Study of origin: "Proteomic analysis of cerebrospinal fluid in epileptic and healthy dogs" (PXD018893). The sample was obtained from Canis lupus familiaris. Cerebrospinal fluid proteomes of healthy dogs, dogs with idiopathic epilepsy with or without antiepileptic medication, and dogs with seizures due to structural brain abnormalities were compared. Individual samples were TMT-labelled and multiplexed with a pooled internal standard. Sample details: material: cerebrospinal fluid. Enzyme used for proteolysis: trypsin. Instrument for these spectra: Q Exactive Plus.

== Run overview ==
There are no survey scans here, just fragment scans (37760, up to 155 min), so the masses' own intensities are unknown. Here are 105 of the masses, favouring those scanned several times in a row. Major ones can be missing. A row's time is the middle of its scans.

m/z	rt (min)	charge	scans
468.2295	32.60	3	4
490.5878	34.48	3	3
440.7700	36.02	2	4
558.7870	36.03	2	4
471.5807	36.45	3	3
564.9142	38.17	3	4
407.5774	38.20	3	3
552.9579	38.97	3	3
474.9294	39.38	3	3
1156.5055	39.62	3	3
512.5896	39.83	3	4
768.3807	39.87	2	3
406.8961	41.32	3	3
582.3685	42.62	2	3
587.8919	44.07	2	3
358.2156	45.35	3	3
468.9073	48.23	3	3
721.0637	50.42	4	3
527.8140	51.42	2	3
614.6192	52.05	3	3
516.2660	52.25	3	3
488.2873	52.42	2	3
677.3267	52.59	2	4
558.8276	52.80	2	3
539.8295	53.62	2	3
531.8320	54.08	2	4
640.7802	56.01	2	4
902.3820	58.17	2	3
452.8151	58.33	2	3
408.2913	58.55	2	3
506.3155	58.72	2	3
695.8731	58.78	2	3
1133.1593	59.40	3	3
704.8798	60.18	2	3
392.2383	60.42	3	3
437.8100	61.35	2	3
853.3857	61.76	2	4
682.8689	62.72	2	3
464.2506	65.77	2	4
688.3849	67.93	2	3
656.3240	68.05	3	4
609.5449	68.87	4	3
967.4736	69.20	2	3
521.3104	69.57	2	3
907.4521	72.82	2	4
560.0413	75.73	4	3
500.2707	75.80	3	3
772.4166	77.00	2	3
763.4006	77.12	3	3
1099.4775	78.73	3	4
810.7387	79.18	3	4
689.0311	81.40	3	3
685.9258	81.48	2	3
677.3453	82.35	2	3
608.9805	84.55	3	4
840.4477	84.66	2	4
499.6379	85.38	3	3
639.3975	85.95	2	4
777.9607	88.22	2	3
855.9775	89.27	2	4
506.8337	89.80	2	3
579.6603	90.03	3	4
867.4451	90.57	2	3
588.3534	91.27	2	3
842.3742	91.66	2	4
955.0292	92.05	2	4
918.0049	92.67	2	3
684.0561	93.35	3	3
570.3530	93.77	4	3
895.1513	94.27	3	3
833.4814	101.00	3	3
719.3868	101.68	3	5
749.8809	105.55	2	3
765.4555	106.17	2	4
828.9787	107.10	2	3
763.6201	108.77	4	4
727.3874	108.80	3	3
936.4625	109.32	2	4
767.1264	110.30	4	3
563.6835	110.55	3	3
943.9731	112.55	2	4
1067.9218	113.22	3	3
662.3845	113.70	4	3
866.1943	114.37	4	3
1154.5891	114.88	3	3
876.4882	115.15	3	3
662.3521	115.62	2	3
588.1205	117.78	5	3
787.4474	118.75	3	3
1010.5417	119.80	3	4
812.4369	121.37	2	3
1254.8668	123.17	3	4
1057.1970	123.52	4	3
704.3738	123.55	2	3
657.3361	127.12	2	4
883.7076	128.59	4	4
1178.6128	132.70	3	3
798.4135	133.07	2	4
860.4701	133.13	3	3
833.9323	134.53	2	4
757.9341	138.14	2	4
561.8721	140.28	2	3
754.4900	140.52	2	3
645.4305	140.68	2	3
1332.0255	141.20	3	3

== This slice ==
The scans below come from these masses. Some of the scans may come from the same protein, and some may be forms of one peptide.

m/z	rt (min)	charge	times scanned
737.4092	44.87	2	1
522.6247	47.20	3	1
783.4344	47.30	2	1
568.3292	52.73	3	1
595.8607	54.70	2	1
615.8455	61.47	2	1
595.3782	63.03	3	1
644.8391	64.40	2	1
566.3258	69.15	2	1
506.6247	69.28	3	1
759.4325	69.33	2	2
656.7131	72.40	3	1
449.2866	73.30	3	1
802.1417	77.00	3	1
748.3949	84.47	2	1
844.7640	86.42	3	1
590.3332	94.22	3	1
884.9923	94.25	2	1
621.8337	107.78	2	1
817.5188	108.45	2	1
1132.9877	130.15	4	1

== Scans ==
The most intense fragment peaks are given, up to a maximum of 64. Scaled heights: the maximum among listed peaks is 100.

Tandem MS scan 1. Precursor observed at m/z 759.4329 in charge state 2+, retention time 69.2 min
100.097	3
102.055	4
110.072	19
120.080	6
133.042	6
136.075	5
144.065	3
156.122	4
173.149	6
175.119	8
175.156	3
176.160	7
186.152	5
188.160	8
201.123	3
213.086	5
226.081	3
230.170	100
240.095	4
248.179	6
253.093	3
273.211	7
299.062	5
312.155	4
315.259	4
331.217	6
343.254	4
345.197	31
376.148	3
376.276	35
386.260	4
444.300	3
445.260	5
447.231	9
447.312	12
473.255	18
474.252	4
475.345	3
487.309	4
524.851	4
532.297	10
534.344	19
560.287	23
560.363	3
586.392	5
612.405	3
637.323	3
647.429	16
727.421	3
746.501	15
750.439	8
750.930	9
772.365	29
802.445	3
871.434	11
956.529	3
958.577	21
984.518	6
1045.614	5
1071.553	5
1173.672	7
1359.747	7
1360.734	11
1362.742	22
Identified fragments:
int(LS) 201.12
int(PD) 213.09
whole tag 230.17
int(PDV) 312.16
b1 345.20
y1 376.28
a2 445.26
y2 447.31
b2 473.26
a3 532.30
y3 534.34
b3 560.29
y4 647.43
y5 746.50
b5 772.37
b6 871.43
a7 956.53
y7 958.58
b7 984.52
y8 1045.61
b8 1071.55
y9 1173.67
Proposed sequence: (tmt)-DQSPDVLSAK(tmt)
Reliability: 99%
Other possibilities: n/a
From: Inter-alpha-trypsin inhibitor heavy chain 4 (ITIH4, A0A8C0M760)

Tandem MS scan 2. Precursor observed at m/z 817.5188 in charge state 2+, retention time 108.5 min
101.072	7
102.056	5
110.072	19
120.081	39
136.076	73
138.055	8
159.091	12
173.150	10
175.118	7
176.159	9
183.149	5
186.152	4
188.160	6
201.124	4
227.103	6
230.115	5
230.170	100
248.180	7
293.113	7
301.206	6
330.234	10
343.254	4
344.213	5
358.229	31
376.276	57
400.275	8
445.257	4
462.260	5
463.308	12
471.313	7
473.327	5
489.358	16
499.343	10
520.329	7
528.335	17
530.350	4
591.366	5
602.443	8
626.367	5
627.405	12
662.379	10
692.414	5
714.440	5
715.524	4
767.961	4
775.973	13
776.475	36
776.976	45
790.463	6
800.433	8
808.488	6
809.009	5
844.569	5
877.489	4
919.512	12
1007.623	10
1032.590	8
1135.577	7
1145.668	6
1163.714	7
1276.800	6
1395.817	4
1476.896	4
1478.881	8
Identified fragments:
Q immonium 101.07
E immonium 102.06
Y immonium 136.08
whole tag 230.17
a1 330.23
b1 358.23
y1 376.28
b2 471.31
y2 489.36
b3 528.34
y3 602.44
b4 627.41
y4 715.52
b5 790.46
parent-NH3 2+ 809.01
y5 844.57
b6 919.51
y6 1007.62
b7 1032.59
b8 1145.67
y8 1163.71
y9 1276.80
Proposed sequence: (tmt)-QLGVYELLLK(tmt)
Reliability: 99%
Other possibilities: n/a
From: Inter-alpha-trypsin inhibitor heavy chain 4 (ITIH4, A0A8C0M760)

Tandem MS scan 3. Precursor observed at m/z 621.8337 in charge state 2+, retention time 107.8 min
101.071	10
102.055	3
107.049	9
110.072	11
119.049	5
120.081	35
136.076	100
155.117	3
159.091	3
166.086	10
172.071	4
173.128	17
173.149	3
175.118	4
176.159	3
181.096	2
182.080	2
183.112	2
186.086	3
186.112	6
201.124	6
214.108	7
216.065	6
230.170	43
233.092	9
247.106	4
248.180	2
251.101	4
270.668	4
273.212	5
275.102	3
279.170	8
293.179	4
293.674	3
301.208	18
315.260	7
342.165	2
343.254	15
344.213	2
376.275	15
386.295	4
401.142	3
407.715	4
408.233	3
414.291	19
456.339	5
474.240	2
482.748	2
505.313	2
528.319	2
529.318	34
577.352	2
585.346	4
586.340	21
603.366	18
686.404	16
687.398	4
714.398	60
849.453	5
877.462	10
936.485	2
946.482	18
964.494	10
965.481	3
Identified fragments:
Q immonium 101.07
F immonium 120.08
Y immonium 136.08
y1 166.09
int(SL-CO) 173.13
int(SL-H2O) 183.11
int(GQ) 186.09
int(SL) 201.12
whole tag 230.17
int(YS-H2O) 233.09
int(YS) 251.10
a1 273.21
y2 279.17
b1 301.21
a2 386.30
b2 414.29
b3 529.32
b4 586.34
a5 686.40
b5 714.40
b6 877.46
b7-H2O 946.48
b7 964.49
Proposed sequence: (tmt)-AIDGQYSLF
Reliability: 99%
Other possibilities: n/a
From: Inter-alpha-trypsin inhibitor heavy chain 4 (ITIH4, A0A8C0M760)

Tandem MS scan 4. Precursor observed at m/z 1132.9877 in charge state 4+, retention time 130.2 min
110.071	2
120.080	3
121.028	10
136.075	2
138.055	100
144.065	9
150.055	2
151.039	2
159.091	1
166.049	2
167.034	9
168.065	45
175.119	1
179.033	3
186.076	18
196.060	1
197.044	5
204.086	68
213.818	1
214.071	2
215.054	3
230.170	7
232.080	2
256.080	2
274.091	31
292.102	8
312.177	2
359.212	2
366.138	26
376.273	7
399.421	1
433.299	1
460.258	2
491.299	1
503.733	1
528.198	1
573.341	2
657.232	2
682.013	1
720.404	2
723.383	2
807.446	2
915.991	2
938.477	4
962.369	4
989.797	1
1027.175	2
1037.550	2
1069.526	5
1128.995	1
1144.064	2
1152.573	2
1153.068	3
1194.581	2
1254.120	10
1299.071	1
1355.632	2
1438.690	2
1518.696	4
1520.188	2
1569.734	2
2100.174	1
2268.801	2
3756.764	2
Identified fragments:
F immonium 120.08
HexNAc fragment 138.06
HexNAc fragment 144.07
HexNAc-2H2O 168.07
HexNAc-H2O 186.08
HexNAc 204.09
whole tag 230.17
b1 359.21
HexHexNAc 366.14
y1 376.27
b2 460.26
y2 491.30
Hex2HexNAc 528.20
b3 573.34
b4 720.40
y4 723.38
b5 807.45
b6 938.48
b7 1069.53
Y0 2+ 1152.57
Y0 2+ 13C 1153.07
Y1 2+ 1254.12
Y2 2+ 1355.63
Proposed sequence: (tmt)-ETLFSMMPGLNMTMDK(tmt) plus an N-glycan near 2223 Da; its composition is open, taking the precursor as the M+2 isotope peak
Reliability: 90%
Other possibilities: n/a
From: Inter-alpha-trypsin inhibitor heavy chain 4 (ITIH4, A0A8C0M760)

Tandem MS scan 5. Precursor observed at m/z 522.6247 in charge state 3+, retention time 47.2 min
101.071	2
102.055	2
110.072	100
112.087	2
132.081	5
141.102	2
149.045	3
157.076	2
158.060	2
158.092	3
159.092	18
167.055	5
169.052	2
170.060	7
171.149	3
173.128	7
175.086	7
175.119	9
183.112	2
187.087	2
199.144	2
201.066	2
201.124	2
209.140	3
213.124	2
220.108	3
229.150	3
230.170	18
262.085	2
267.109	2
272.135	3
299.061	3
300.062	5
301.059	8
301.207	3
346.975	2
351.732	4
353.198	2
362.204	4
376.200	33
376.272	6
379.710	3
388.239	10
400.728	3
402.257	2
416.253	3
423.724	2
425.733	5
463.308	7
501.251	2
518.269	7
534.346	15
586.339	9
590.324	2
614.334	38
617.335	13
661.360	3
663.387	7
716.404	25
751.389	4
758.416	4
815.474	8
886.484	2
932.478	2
Identified fragments:
Q immonium 101.07
E immonium 102.06
H immonium 110.07
R-NH3 immonium 112.09
y1-NH3 158.09
int(VV-CO) 171.15
int(VT-CO) 173.13
y1 175.12
int(VT-H2O) 183.11
int(VV) 199.14
int(VT) 201.12
whole tag 230.17
int(EH) 267.11
y2-NH3 272.14
b1 301.21
b5 2+ 376.20
b2 388.24
b6 2+ 425.73
y4 518.27
a4 586.34
b4 614.33
y5 617.34
y6 716.40
b5 751.39
y7 815.47
Proposed sequence: (tmt)-ASPEHVVVTQNR
Reliability: 99%
Other possibilities: n/a
From: Inter-alpha-trypsin inhibitor heavy chain 4 (ITIH4, A0A8C0M760)

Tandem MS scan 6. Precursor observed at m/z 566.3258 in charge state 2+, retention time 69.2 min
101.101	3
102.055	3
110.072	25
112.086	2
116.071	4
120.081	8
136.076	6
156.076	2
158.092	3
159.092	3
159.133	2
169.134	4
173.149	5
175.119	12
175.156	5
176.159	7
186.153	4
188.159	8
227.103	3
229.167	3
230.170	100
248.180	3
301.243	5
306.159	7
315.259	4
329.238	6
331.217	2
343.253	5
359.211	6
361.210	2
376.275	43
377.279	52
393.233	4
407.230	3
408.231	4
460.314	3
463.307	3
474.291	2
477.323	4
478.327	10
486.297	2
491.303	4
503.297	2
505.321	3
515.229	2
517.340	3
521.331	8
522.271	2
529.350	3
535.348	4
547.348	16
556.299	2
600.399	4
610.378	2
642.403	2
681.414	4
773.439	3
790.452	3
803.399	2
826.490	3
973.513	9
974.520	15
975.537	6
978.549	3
Identified fragments:
E immonium 102.06
R-NH3 immonium 112.09
y1-NH3 158.09
y1 175.12
whole tag 230.17
a1 301.24
y2 306.16
b1 329.24
y4-NH3 515.23
b3 529.35
b4 600.40
y7 803.40
b6 826.49
Proposed sequence: (tmt)-VISAPEMR
Reliability: 90%
Other possibilities: n/a
From: Insulin like growth factor binding protein 5 (IGFBP5, A0A8C0P225)

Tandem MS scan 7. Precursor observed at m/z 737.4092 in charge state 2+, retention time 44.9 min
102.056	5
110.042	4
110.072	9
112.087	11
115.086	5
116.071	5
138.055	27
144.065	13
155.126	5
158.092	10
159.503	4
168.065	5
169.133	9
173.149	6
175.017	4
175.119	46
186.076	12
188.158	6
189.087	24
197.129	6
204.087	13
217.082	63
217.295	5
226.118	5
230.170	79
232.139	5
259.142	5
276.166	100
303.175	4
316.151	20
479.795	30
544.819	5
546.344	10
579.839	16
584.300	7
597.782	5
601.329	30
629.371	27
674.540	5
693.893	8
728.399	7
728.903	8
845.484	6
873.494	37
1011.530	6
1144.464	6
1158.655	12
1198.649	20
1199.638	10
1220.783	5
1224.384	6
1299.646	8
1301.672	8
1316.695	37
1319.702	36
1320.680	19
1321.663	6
Identified fragments:
E immonium 102.06
R-NH3 immonium 112.09
y1-NH3 158.09
int(PV-CO) 169.13
y1 175.12
a2 189.09
int(PV) 197.13
b2 217.08
whole tag 230.17
y2-NH3 259.14
y2 276.17
b3 316.15
y6 2+ 479.80
y8 2+ 579.84
y5-NH3 584.30
y5 601.33
y9 2+ 629.37
y10 2+ 693.89
parent-H2O 2+ 728.40
parent-H2O 2+ 13C 728.90
b6 873.49
b9 1198.65
Proposed sequence: SEVAEK(tmt)PVETR
Reliability: 99%
Other possibilities: n/a
From: Inter-alpha-trypsin inhibitor heavy chain 4 (ITIH4, A0A8C0M760)

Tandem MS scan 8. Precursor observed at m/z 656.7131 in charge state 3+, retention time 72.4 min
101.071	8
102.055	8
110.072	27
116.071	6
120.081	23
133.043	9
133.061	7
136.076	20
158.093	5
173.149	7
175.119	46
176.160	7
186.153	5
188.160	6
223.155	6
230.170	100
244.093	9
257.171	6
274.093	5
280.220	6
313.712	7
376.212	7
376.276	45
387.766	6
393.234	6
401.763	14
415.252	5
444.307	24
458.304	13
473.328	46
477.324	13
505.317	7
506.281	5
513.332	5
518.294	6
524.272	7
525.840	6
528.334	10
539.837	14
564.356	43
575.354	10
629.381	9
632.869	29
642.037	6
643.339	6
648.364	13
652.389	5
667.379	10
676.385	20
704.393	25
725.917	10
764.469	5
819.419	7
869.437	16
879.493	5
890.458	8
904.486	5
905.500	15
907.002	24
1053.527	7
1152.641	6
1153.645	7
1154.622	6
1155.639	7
Identified fragments:
E immonium 102.06
Y immonium 136.08
y1-NH3 158.09
y1 175.12
whole tag 230.17
b4 2+ 401.76
b5 2+ 458.30
y4 518.29
b6 2+ 539.84
b7 2+ 575.35
b8 2+ 632.87
b9-H2O 2+ 667.38
b9 2+ 676.39
y6 704.39
b10 2+ 725.92
y7 819.42
y8 890.46
y9 1053.53
Proposed sequence: (tmt)-K(tmt)TGGIYADSVLTER
Reliability: 99%
Other possibilities: n/a
From: Inter-alpha-trypsin inhibitor heavy chain 4 (ITIH4, A0A8C0M760)

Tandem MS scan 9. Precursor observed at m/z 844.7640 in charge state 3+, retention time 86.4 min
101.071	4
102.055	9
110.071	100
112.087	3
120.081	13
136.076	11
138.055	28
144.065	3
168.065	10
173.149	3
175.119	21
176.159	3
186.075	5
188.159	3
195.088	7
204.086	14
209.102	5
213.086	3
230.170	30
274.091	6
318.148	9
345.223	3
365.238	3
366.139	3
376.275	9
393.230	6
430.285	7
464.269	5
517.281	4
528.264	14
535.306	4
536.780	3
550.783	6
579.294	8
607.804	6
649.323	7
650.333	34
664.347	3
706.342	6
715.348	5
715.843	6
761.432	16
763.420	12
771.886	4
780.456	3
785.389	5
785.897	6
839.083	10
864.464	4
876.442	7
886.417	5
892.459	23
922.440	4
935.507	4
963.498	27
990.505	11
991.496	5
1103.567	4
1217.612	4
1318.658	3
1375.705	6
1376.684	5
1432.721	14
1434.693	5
Identified fragments:
E immonium 102.06
H immonium 110.07
R-NH3 immonium 112.09
Y immonium 136.08
y1 175.12
int(HG) 195.09
int(AH) 209.10
whole tag 230.17
y3 345.22
a1 365.24
b1 393.23
b2 464.27
b3 535.31
b8 2+ 550.78
b9 2+ 579.29
b10 2+ 607.80
b11-H2O 2+ 649.32
b4 650.33
b12-H2O 2+ 706.34
b12 2+ 715.35
b12 2+ 13C 715.84
y7 761.43
b5 763.42
b13 2+ 771.89
y15 2+ 785.39
y15 2+ 13C 785.90
parent-NH3 3+ 839.08
a6 864.46
y17-H2O 2+ 876.44
b15 2+ 886.42
b6 892.46
a7 935.51
b7 963.50
y9 990.51
y10 1103.57
y11 1217.61
y12 1318.66
y13 1375.71
y14 1432.72
Proposed sequence: (tmt)-YAAN(deam)IEAHGGTNINDAMLTAVR
Reliability: 99%
Other possibilities: n/a
From: Inter-alpha-trypsin inhibitor heavy chain 4 (ITIH4, A0A8C0M760)

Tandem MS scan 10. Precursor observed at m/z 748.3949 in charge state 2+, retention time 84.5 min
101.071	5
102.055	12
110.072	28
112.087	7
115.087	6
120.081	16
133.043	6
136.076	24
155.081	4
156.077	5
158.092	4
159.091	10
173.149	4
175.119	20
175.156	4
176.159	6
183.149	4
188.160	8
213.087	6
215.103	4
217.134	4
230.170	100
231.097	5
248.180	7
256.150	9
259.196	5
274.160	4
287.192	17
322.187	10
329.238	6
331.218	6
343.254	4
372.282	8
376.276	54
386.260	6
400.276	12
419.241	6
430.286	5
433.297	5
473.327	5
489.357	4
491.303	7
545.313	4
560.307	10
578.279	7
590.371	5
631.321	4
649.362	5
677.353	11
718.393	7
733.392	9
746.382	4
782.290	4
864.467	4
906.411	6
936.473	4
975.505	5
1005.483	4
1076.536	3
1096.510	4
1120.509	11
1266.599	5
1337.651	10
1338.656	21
Identified fragments:
C(cam) immonium 133.04
W immonium 159.09
whole tag 230.17
a1 259.20
b1 287.19
a2 372.28
y1 376.28
b2 400.28
y2 491.30
b3 560.31
y3 590.37
a4 718.39
b4 746.38
b5 906.41
y5 936.47
b6 1005.48
y6 1096.51
b7 1120.51
Proposed sequence: (tmt)-GIC(cam)WC(cam)VDK(tmt)
Reliability: 99%
Other possibilities: n/a
From: Insulin like growth factor binding protein 5 (IGFBP5, A0A8C0P225)

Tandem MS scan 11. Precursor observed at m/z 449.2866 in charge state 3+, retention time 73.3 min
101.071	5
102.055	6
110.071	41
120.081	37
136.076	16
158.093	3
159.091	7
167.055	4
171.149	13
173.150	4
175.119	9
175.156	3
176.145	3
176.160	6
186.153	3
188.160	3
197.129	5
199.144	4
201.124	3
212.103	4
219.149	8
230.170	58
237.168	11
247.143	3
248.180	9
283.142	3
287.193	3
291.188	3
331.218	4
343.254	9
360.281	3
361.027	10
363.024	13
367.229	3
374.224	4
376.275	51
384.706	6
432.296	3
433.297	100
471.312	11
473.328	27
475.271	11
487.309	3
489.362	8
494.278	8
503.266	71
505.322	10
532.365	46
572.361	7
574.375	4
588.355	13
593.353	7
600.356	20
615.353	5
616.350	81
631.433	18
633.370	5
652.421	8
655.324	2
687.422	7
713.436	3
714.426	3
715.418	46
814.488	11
Identified fragments:
E immonium 102.06
int(VV-CO) 171.15
int(VV) 199.14
whole tag 230.17
b1 287.19
b2 374.22
y1 376.28
y2 433.30
a3 475.27
b3 503.27
y3 532.37
a4 588.36
b4 616.35
y4 631.43
a5 687.42
b5 715.42
b6 814.49
Proposed sequence: (tmt)-GSEIVVVGK(tmt)
Reliability: 99%
Other possibilities: n/a
From: Inter-alpha-trypsin inhibitor heavy chain 4 (ITIH4, A0A8C0M760)

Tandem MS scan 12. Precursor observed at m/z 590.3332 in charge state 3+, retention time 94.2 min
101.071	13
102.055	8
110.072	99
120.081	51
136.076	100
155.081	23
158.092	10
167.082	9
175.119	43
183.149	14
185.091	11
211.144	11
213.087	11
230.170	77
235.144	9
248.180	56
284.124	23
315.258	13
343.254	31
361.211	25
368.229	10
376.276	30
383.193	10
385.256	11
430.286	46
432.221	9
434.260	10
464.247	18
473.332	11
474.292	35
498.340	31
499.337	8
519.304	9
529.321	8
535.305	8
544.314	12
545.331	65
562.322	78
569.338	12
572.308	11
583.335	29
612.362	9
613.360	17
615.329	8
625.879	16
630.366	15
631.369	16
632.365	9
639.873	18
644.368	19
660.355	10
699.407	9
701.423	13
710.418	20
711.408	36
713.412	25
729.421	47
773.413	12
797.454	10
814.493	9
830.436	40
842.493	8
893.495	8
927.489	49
Identified fragments:
Q immonium 101.07
E immonium 102.06
y1-NH3 158.09
y1 175.12
whole tag 230.17
int(PGE) 284.12
b1 361.21
int(PGEV) 383.19
y3 432.22
y8 2+ 464.25
b2 474.29
b3 545.33
y5 644.37
a5 701.42
b5-H2O 711.41
b5 729.42
y6 773.41
y7 830.44
b6 842.49
y8 927.49
Proposed sequence: (tmt)-MLAPSIPGEVLQER
Reliability: 99%
Other possibilities: n/a
From: Inter-alpha-trypsin inhibitor heavy chain 4 (ITIH4, A0A8C0M760)

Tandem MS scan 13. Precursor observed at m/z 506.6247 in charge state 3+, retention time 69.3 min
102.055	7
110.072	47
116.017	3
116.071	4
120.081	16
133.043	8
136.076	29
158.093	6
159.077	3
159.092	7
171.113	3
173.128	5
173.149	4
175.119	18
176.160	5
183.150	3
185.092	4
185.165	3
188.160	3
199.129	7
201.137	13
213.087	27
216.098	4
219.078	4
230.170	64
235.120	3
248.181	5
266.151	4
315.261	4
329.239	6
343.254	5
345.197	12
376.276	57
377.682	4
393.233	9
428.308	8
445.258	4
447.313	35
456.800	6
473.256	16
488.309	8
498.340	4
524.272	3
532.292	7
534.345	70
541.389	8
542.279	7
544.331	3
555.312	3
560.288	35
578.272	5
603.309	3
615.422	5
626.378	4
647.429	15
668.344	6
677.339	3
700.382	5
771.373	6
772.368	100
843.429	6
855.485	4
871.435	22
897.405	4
The same neutral mass as scan 1, in a different charge state and at about the same time. Shared peaks include that scan's b2, b3, b5, b6, y1, y2, y3 and y4.
Identified fragments:
int(SA) 159.08
int(SP) 185.09
int(PD) 213.09
int(QS) 216.10
whole tag 230.17
b1 345.20
y1 376.28
a2 445.26
y2 447.31
b2 473.26
a3 532.29
y3 534.35
b3-H2O 542.28
b3 560.29
y4 647.43
b5 772.37
b6 871.44
Proposed sequence: (tmt)-DQSPDVLSAK(tmt)
Reliability: 99%
Other possibilities: n/a
From: Inter-alpha-trypsin inhibitor heavy chain 4 (ITIH4, A0A8C0M760)

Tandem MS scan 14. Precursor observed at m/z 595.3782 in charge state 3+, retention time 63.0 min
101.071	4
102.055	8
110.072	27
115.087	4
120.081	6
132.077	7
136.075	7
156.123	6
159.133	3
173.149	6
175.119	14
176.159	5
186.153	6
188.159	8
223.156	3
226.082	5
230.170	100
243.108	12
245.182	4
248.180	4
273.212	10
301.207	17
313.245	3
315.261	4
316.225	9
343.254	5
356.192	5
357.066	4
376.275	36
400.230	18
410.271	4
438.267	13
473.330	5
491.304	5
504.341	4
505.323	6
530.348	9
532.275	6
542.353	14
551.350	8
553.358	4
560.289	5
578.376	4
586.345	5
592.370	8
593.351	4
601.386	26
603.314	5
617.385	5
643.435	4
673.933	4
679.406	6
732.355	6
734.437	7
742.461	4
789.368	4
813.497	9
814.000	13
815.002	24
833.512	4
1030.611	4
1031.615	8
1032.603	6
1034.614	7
Identified fragments:
Q immonium 101.07
H immonium 110.07
F immonium 120.08
whole tag 230.17
a1 273.21
b1 301.21
y1 376.28
a2 410.27
b2 438.27
b3 551.35
y5 2+ 553.36
b6 2+ 592.37
y3 601.39
y6 2+ 617.39
y7 2+ 673.93
b4 679.41
y8 2+ 742.46
Proposed sequence: (tmt)-AHIQFK(tmt)PQK(tmt)
Reliability: 99%
Other possibilities: n/a
From: Inter-alpha-trypsin inhibitor heavy chain 4 (ITIH4, A0A8C0M760)

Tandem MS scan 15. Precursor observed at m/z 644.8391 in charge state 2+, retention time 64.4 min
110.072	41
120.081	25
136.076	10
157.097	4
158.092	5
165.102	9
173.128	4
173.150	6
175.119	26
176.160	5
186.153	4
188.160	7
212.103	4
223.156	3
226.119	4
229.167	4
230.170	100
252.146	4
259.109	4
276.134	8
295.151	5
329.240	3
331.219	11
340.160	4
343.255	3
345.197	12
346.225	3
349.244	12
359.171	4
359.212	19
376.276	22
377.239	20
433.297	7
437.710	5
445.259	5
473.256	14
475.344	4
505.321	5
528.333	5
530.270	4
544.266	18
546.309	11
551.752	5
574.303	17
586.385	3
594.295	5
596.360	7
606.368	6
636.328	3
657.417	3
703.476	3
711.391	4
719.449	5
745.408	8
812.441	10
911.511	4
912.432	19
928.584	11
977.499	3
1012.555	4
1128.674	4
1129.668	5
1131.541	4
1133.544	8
Identified fragments:
H immonium 110.07
F immonium 120.08
y1-NH3 158.09
y1 175.12
whole tag 230.17
y2-NH3 295.15
a1 349.24
b1 377.24
y4 544.27
parent-NH3 2+ 636.33
b5 745.41
y8 912.43
b7 977.50
Proposed sequence: (tmt)-FPVGDTMHR
Reliability: 95%
Other possibilities: n/a
From: Inter-alpha-trypsin inhibitor heavy chain 4 (ITIH4, A0A8C0M760)

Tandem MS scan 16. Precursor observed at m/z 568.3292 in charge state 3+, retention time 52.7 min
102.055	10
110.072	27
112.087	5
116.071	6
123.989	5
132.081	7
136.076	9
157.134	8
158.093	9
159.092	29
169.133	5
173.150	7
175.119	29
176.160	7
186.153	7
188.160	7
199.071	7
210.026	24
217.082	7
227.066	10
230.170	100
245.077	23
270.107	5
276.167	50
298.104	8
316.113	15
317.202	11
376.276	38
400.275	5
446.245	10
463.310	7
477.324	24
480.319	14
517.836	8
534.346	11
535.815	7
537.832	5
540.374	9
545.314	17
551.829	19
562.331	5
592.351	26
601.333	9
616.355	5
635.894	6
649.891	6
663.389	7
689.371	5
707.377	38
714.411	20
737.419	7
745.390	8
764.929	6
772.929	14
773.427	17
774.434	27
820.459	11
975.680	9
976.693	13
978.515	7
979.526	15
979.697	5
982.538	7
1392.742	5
Compared with scan 7, this peptide measures about 229.16 Da heavier. Recurring here: that scan's y1, y2 and y5. Shifted by that mass: scan 7's b2 to 446.25, b3 to 545.31.
Identified fragments:
E immonium 102.06
R-NH3 immonium 112.09
y1-NH3 158.09
y1 175.12
whole tag 230.17
y2 276.17
b1 317.20
b2 446.25
b3 545.31
b6 2+ 551.83
parent-H2O 3+ 562.33
y5 601.33
b4 616.36
b8 2+ 649.89
b9 2+ 714.41
b5 745.39
b10 2+ 764.93
Proposed sequence: (tmt)-SEVAEK(tmt)PVETR
Reliability: 99%
Other possibilities: n/a
From: Inter-alpha-trypsin inhibitor heavy chain 4 (ITIH4, A0A8C0M760)

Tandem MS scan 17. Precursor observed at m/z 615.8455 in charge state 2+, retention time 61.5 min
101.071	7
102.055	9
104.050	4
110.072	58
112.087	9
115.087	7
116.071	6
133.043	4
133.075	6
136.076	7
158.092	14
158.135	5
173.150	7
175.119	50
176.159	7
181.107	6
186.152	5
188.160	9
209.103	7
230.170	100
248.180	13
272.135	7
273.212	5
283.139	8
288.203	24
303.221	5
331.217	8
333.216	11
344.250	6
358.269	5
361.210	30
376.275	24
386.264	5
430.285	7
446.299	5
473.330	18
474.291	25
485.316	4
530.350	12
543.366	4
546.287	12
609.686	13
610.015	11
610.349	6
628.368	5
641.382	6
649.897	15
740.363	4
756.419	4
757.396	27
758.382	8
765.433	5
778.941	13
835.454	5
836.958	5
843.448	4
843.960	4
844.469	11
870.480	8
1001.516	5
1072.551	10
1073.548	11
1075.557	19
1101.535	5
Identified fragments:
Q immonium 101.07
R-NH3 immonium 112.09
y1-NH3 158.09
y1 175.12
whole tag 230.17
y2-NH3 272.14
int(PGQ) 283.14
a1 333.22
b1 361.21
a2 446.30
b2 474.29
b4-H2O 610.35
b4 628.37
y7-NH3 740.36
b5 756.42
y7 757.40
b6 843.45
y8 870.48
Proposed sequence: (tmt)-MLPGQSVNR
Reliability: 99%
Other possibilities: n/a
From: Inter-alpha-trypsin inhibitor heavy chain 4 (ITIH4, A0A8C0M760)

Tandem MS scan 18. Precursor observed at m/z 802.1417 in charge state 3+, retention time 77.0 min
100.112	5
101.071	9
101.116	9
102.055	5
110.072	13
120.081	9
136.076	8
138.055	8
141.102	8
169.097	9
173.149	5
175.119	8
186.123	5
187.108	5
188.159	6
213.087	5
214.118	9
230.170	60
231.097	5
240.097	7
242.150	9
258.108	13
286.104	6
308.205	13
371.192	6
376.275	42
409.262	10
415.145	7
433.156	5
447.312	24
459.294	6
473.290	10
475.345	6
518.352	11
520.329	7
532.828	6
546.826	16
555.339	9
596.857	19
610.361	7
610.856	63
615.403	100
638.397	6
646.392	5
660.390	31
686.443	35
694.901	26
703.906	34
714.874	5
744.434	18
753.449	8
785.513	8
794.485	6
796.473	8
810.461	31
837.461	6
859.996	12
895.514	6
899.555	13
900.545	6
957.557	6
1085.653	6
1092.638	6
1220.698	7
Identified fragments:
Q immonium 101.07
E immonium 102.06
F immonium 120.08
int(AP-CO) 141.10
int(AP) 169.10
int(VN-CO) 186.12
int(VS) 187.11
int(TE-H2O) 213.09
int(VN) 214.12
whole tag 230.17
int(TE) 231.10
int(EQ-H2O) 240.10
int(EQ) 258.11
y4 2+ 308.21
y1 376.28
b3 2+ 409.26
y2 447.31
b4 2+ 473.29
y3 518.35
b5 2+ 546.83
b6 2+ 610.86
y4 615.40
b7 2+ 660.39
y5 686.44
b8-H2O 2+ 694.90
b8 2+ 703.91
b9-H2O 2+ 744.43
y6 785.51
parent-NH3 3+ 796.47
b10 2+ 810.46
b11 2+ 860.00
b12 2+ 895.51
y7 899.56
y9 1085.65
b5 1092.64
b6 1220.70
Proposed sequence: (tmt)-K(tmt)TEQFQVSVNVAPAAK(tmt)
Reliability: 99%
Other possibilities: n/a
From: Inter-alpha-trypsin inhibitor heavy chain 4 (ITIH4, A0A8C0M760)

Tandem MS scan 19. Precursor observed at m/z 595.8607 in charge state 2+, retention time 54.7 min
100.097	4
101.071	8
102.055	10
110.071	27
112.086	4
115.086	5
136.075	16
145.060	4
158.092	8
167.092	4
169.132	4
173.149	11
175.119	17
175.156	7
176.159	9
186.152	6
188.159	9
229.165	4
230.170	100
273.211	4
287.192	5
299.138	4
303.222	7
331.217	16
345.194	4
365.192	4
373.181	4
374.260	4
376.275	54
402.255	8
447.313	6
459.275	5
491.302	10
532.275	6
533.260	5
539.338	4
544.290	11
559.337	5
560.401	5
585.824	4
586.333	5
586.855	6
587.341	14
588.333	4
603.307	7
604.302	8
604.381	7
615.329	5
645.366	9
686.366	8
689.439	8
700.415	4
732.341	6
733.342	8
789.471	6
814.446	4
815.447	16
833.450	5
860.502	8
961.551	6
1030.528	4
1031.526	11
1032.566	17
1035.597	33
Identified fragments:
Q immonium 101.07
whole tag 230.17
a1 303.22
b1 331.22
a2 374.26
y1 376.28
b2 402.26
b3 459.28
y2 491.30
parent-H2O 2+ 586.86
y3 604.38
b5 700.42
y5 789.47
b6 815.45
y6 860.50
Proposed sequence: (tmt)-TAGQLDK(tmt)
Reliability: 99%
Other possibilities: n/a
From: Inter-alpha-trypsin inhibitor heavy chain 4 (ITIH4, A0A8C0M760)

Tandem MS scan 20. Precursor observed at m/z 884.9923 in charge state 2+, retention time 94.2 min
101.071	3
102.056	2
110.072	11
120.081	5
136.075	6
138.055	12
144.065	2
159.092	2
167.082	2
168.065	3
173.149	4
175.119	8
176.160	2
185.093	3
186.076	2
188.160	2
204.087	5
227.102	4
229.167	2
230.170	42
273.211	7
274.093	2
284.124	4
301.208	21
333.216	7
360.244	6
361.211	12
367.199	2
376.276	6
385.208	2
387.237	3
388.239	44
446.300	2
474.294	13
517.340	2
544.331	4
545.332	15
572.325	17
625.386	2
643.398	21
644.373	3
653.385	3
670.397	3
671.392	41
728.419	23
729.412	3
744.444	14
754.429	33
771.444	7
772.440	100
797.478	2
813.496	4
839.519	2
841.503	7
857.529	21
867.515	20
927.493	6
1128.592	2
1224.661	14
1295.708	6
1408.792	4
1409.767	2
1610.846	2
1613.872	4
Same neutral mass as scan 12, in a different charge state and at about the same time. The peaks in common include scan 12's b1, b2, b3, b5, y1, y5 and y8.
Identified fragments:
Q immonium 101.07
E immonium 102.06
y1 175.12
whole tag 230.17
a1 333.22
b1 361.21
a2 446.30
b2 474.29
a3 517.34
b3 545.33
y5 644.37
b5 729.41
y8 927.49
y11 1224.66
y12 1295.71
y13 1408.79
Proposed sequence: (tmt)-MLAPSIPGEVLQER
Reliability: 75%
Other possibilities: none of these, probability 25%
From: Inter-alpha-trypsin inhibitor heavy chain 4 (ITIH4, A0A8C0M760), if the peptide is right

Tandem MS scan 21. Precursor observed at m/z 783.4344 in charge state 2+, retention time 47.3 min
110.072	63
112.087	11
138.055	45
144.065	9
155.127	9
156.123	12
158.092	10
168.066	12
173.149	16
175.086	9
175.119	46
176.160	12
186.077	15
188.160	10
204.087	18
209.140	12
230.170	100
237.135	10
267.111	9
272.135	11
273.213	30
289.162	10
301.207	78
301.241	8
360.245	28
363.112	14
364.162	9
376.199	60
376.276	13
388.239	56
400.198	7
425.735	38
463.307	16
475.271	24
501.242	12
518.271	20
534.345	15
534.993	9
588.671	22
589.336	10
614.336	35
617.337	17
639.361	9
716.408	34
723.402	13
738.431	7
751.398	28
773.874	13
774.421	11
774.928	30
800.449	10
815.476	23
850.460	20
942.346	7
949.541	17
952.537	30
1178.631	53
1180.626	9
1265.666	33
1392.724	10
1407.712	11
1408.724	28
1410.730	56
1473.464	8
The same neutral mass as scan 5, in a different charge state and at about the same time. Recurring here: scan 5's b4, b5, b6 2+, y1, y4, y5, y6 and y7.
Identified fragments:
H immonium 110.07
R-NH3 immonium 112.09
y1-NH3 158.09
y1 175.12
int(HV-CO) 209.14
whole tag 230.17
int(HV) 237.14
int(EH) 267.11
y2-NH3 272.14
a1 273.21
y2 289.16
b1 301.21
a2 360.25
int(PEH) 364.16
b2 388.24
y3-NH3 400.20
b6 2+ 425.74
b7 2+ 475.27
y4-NH3 501.24
y4 518.27
b4 614.34
y5 617.34
b10 2+ 639.36
y6 716.41
a5 723.40
b5 751.40
parent-H2O 2+ 774.42
parent-NH3 2+ 774.93
y7 815.48
b6 850.46
b7 949.54
y8 952.54
y10 1178.63
y11 1265.67
Proposed sequence: (tmt)-ASPEHVVVTQNR
Reliability: 99%
Other possibilities: n/a
From: Inter-alpha-trypsin inhibitor heavy chain 4 (ITIH4, A0A8C0M760)

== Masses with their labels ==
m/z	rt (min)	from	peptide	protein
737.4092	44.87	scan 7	SEVAEK(tmt)PVETR	ITIH4
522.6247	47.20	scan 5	(tmt)-ASPEHVVVTQNR	ITIH4
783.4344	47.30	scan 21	(tmt)-ASPEHVVVTQNR	ITIH4
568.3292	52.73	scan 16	(tmt)-SEVAEK(tmt)PVETR	ITIH4
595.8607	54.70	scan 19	(tmt)-TAGQLDK(tmt)	ITIH4
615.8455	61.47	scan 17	(tmt)-MLPGQSVNR	ITIH4
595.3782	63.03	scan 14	(tmt)-AHIQFK(tmt)PQK(tmt)	ITIH4
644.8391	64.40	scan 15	(tmt)-FPVGDTMHR	ITIH4
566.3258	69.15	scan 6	(tmt)-VISAPEMR	IGFBP5
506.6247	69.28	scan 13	(tmt)-DQSPDVLSAK(tmt)	ITIH4
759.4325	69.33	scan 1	(tmt)-DQSPDVLSAK(tmt)	ITIH4
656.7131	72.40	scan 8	(tmt)-K(tmt)TGGIYADSVLTER	ITIH4
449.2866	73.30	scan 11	(tmt)-GSEIVVVGK(tmt)	ITIH4
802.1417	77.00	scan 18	(tmt)-K(tmt)TEQFQVSVNVAPAAK(tmt)	ITIH4
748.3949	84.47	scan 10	(tmt)-GIC(cam)WC(cam)VDK(tmt)	IGFBP5
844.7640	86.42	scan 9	(tmt)-YAAN(deam)IEAHGGTNINDAMLTAVR	ITIH4
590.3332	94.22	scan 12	(tmt)-MLAPSIPGEVLQER	ITIH4
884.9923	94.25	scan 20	(tmt)-MLAPSIPGEVLQER (uncertain)	ITIH4, if the peptide is right
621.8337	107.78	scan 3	(tmt)-AIDGQYSLF	ITIH4
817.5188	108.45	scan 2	(tmt)-QLGVYELLLK(tmt)	ITIH4
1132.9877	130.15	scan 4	(tmt)-ETLFSMMPGLNMTMDK(tmt) carrying about 2223 Da of N-glycan of unsettled composition, taking the precursor as the M+2 isotope peak	ITIH4

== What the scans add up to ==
- Scans 1, 2, 3, 4, 5, 7, 8, 9, 11, 12, 13, 14, 15, 16, 17, 18, 19 and 21: 15 peptides of Inter-alpha-trypsin inhibitor heavy chain 4 (ITIH4, A0A8C0M760). These scans cover residues 198-213, 227-236, 285-300, 409-430, 474-482, 557-565, 568-577, 671-681, 697-719, 762-775, 793-801, 852-863 and 872-887 of its 986 residues. Scan 20 may belong here too.
- Scans 6 and 10: 2 peptides of Insulin like growth factor binding protein 5 (IGFBP5, A0A8C0P225). These scans cover residues 192-199 and 254-261 of its 287 residues.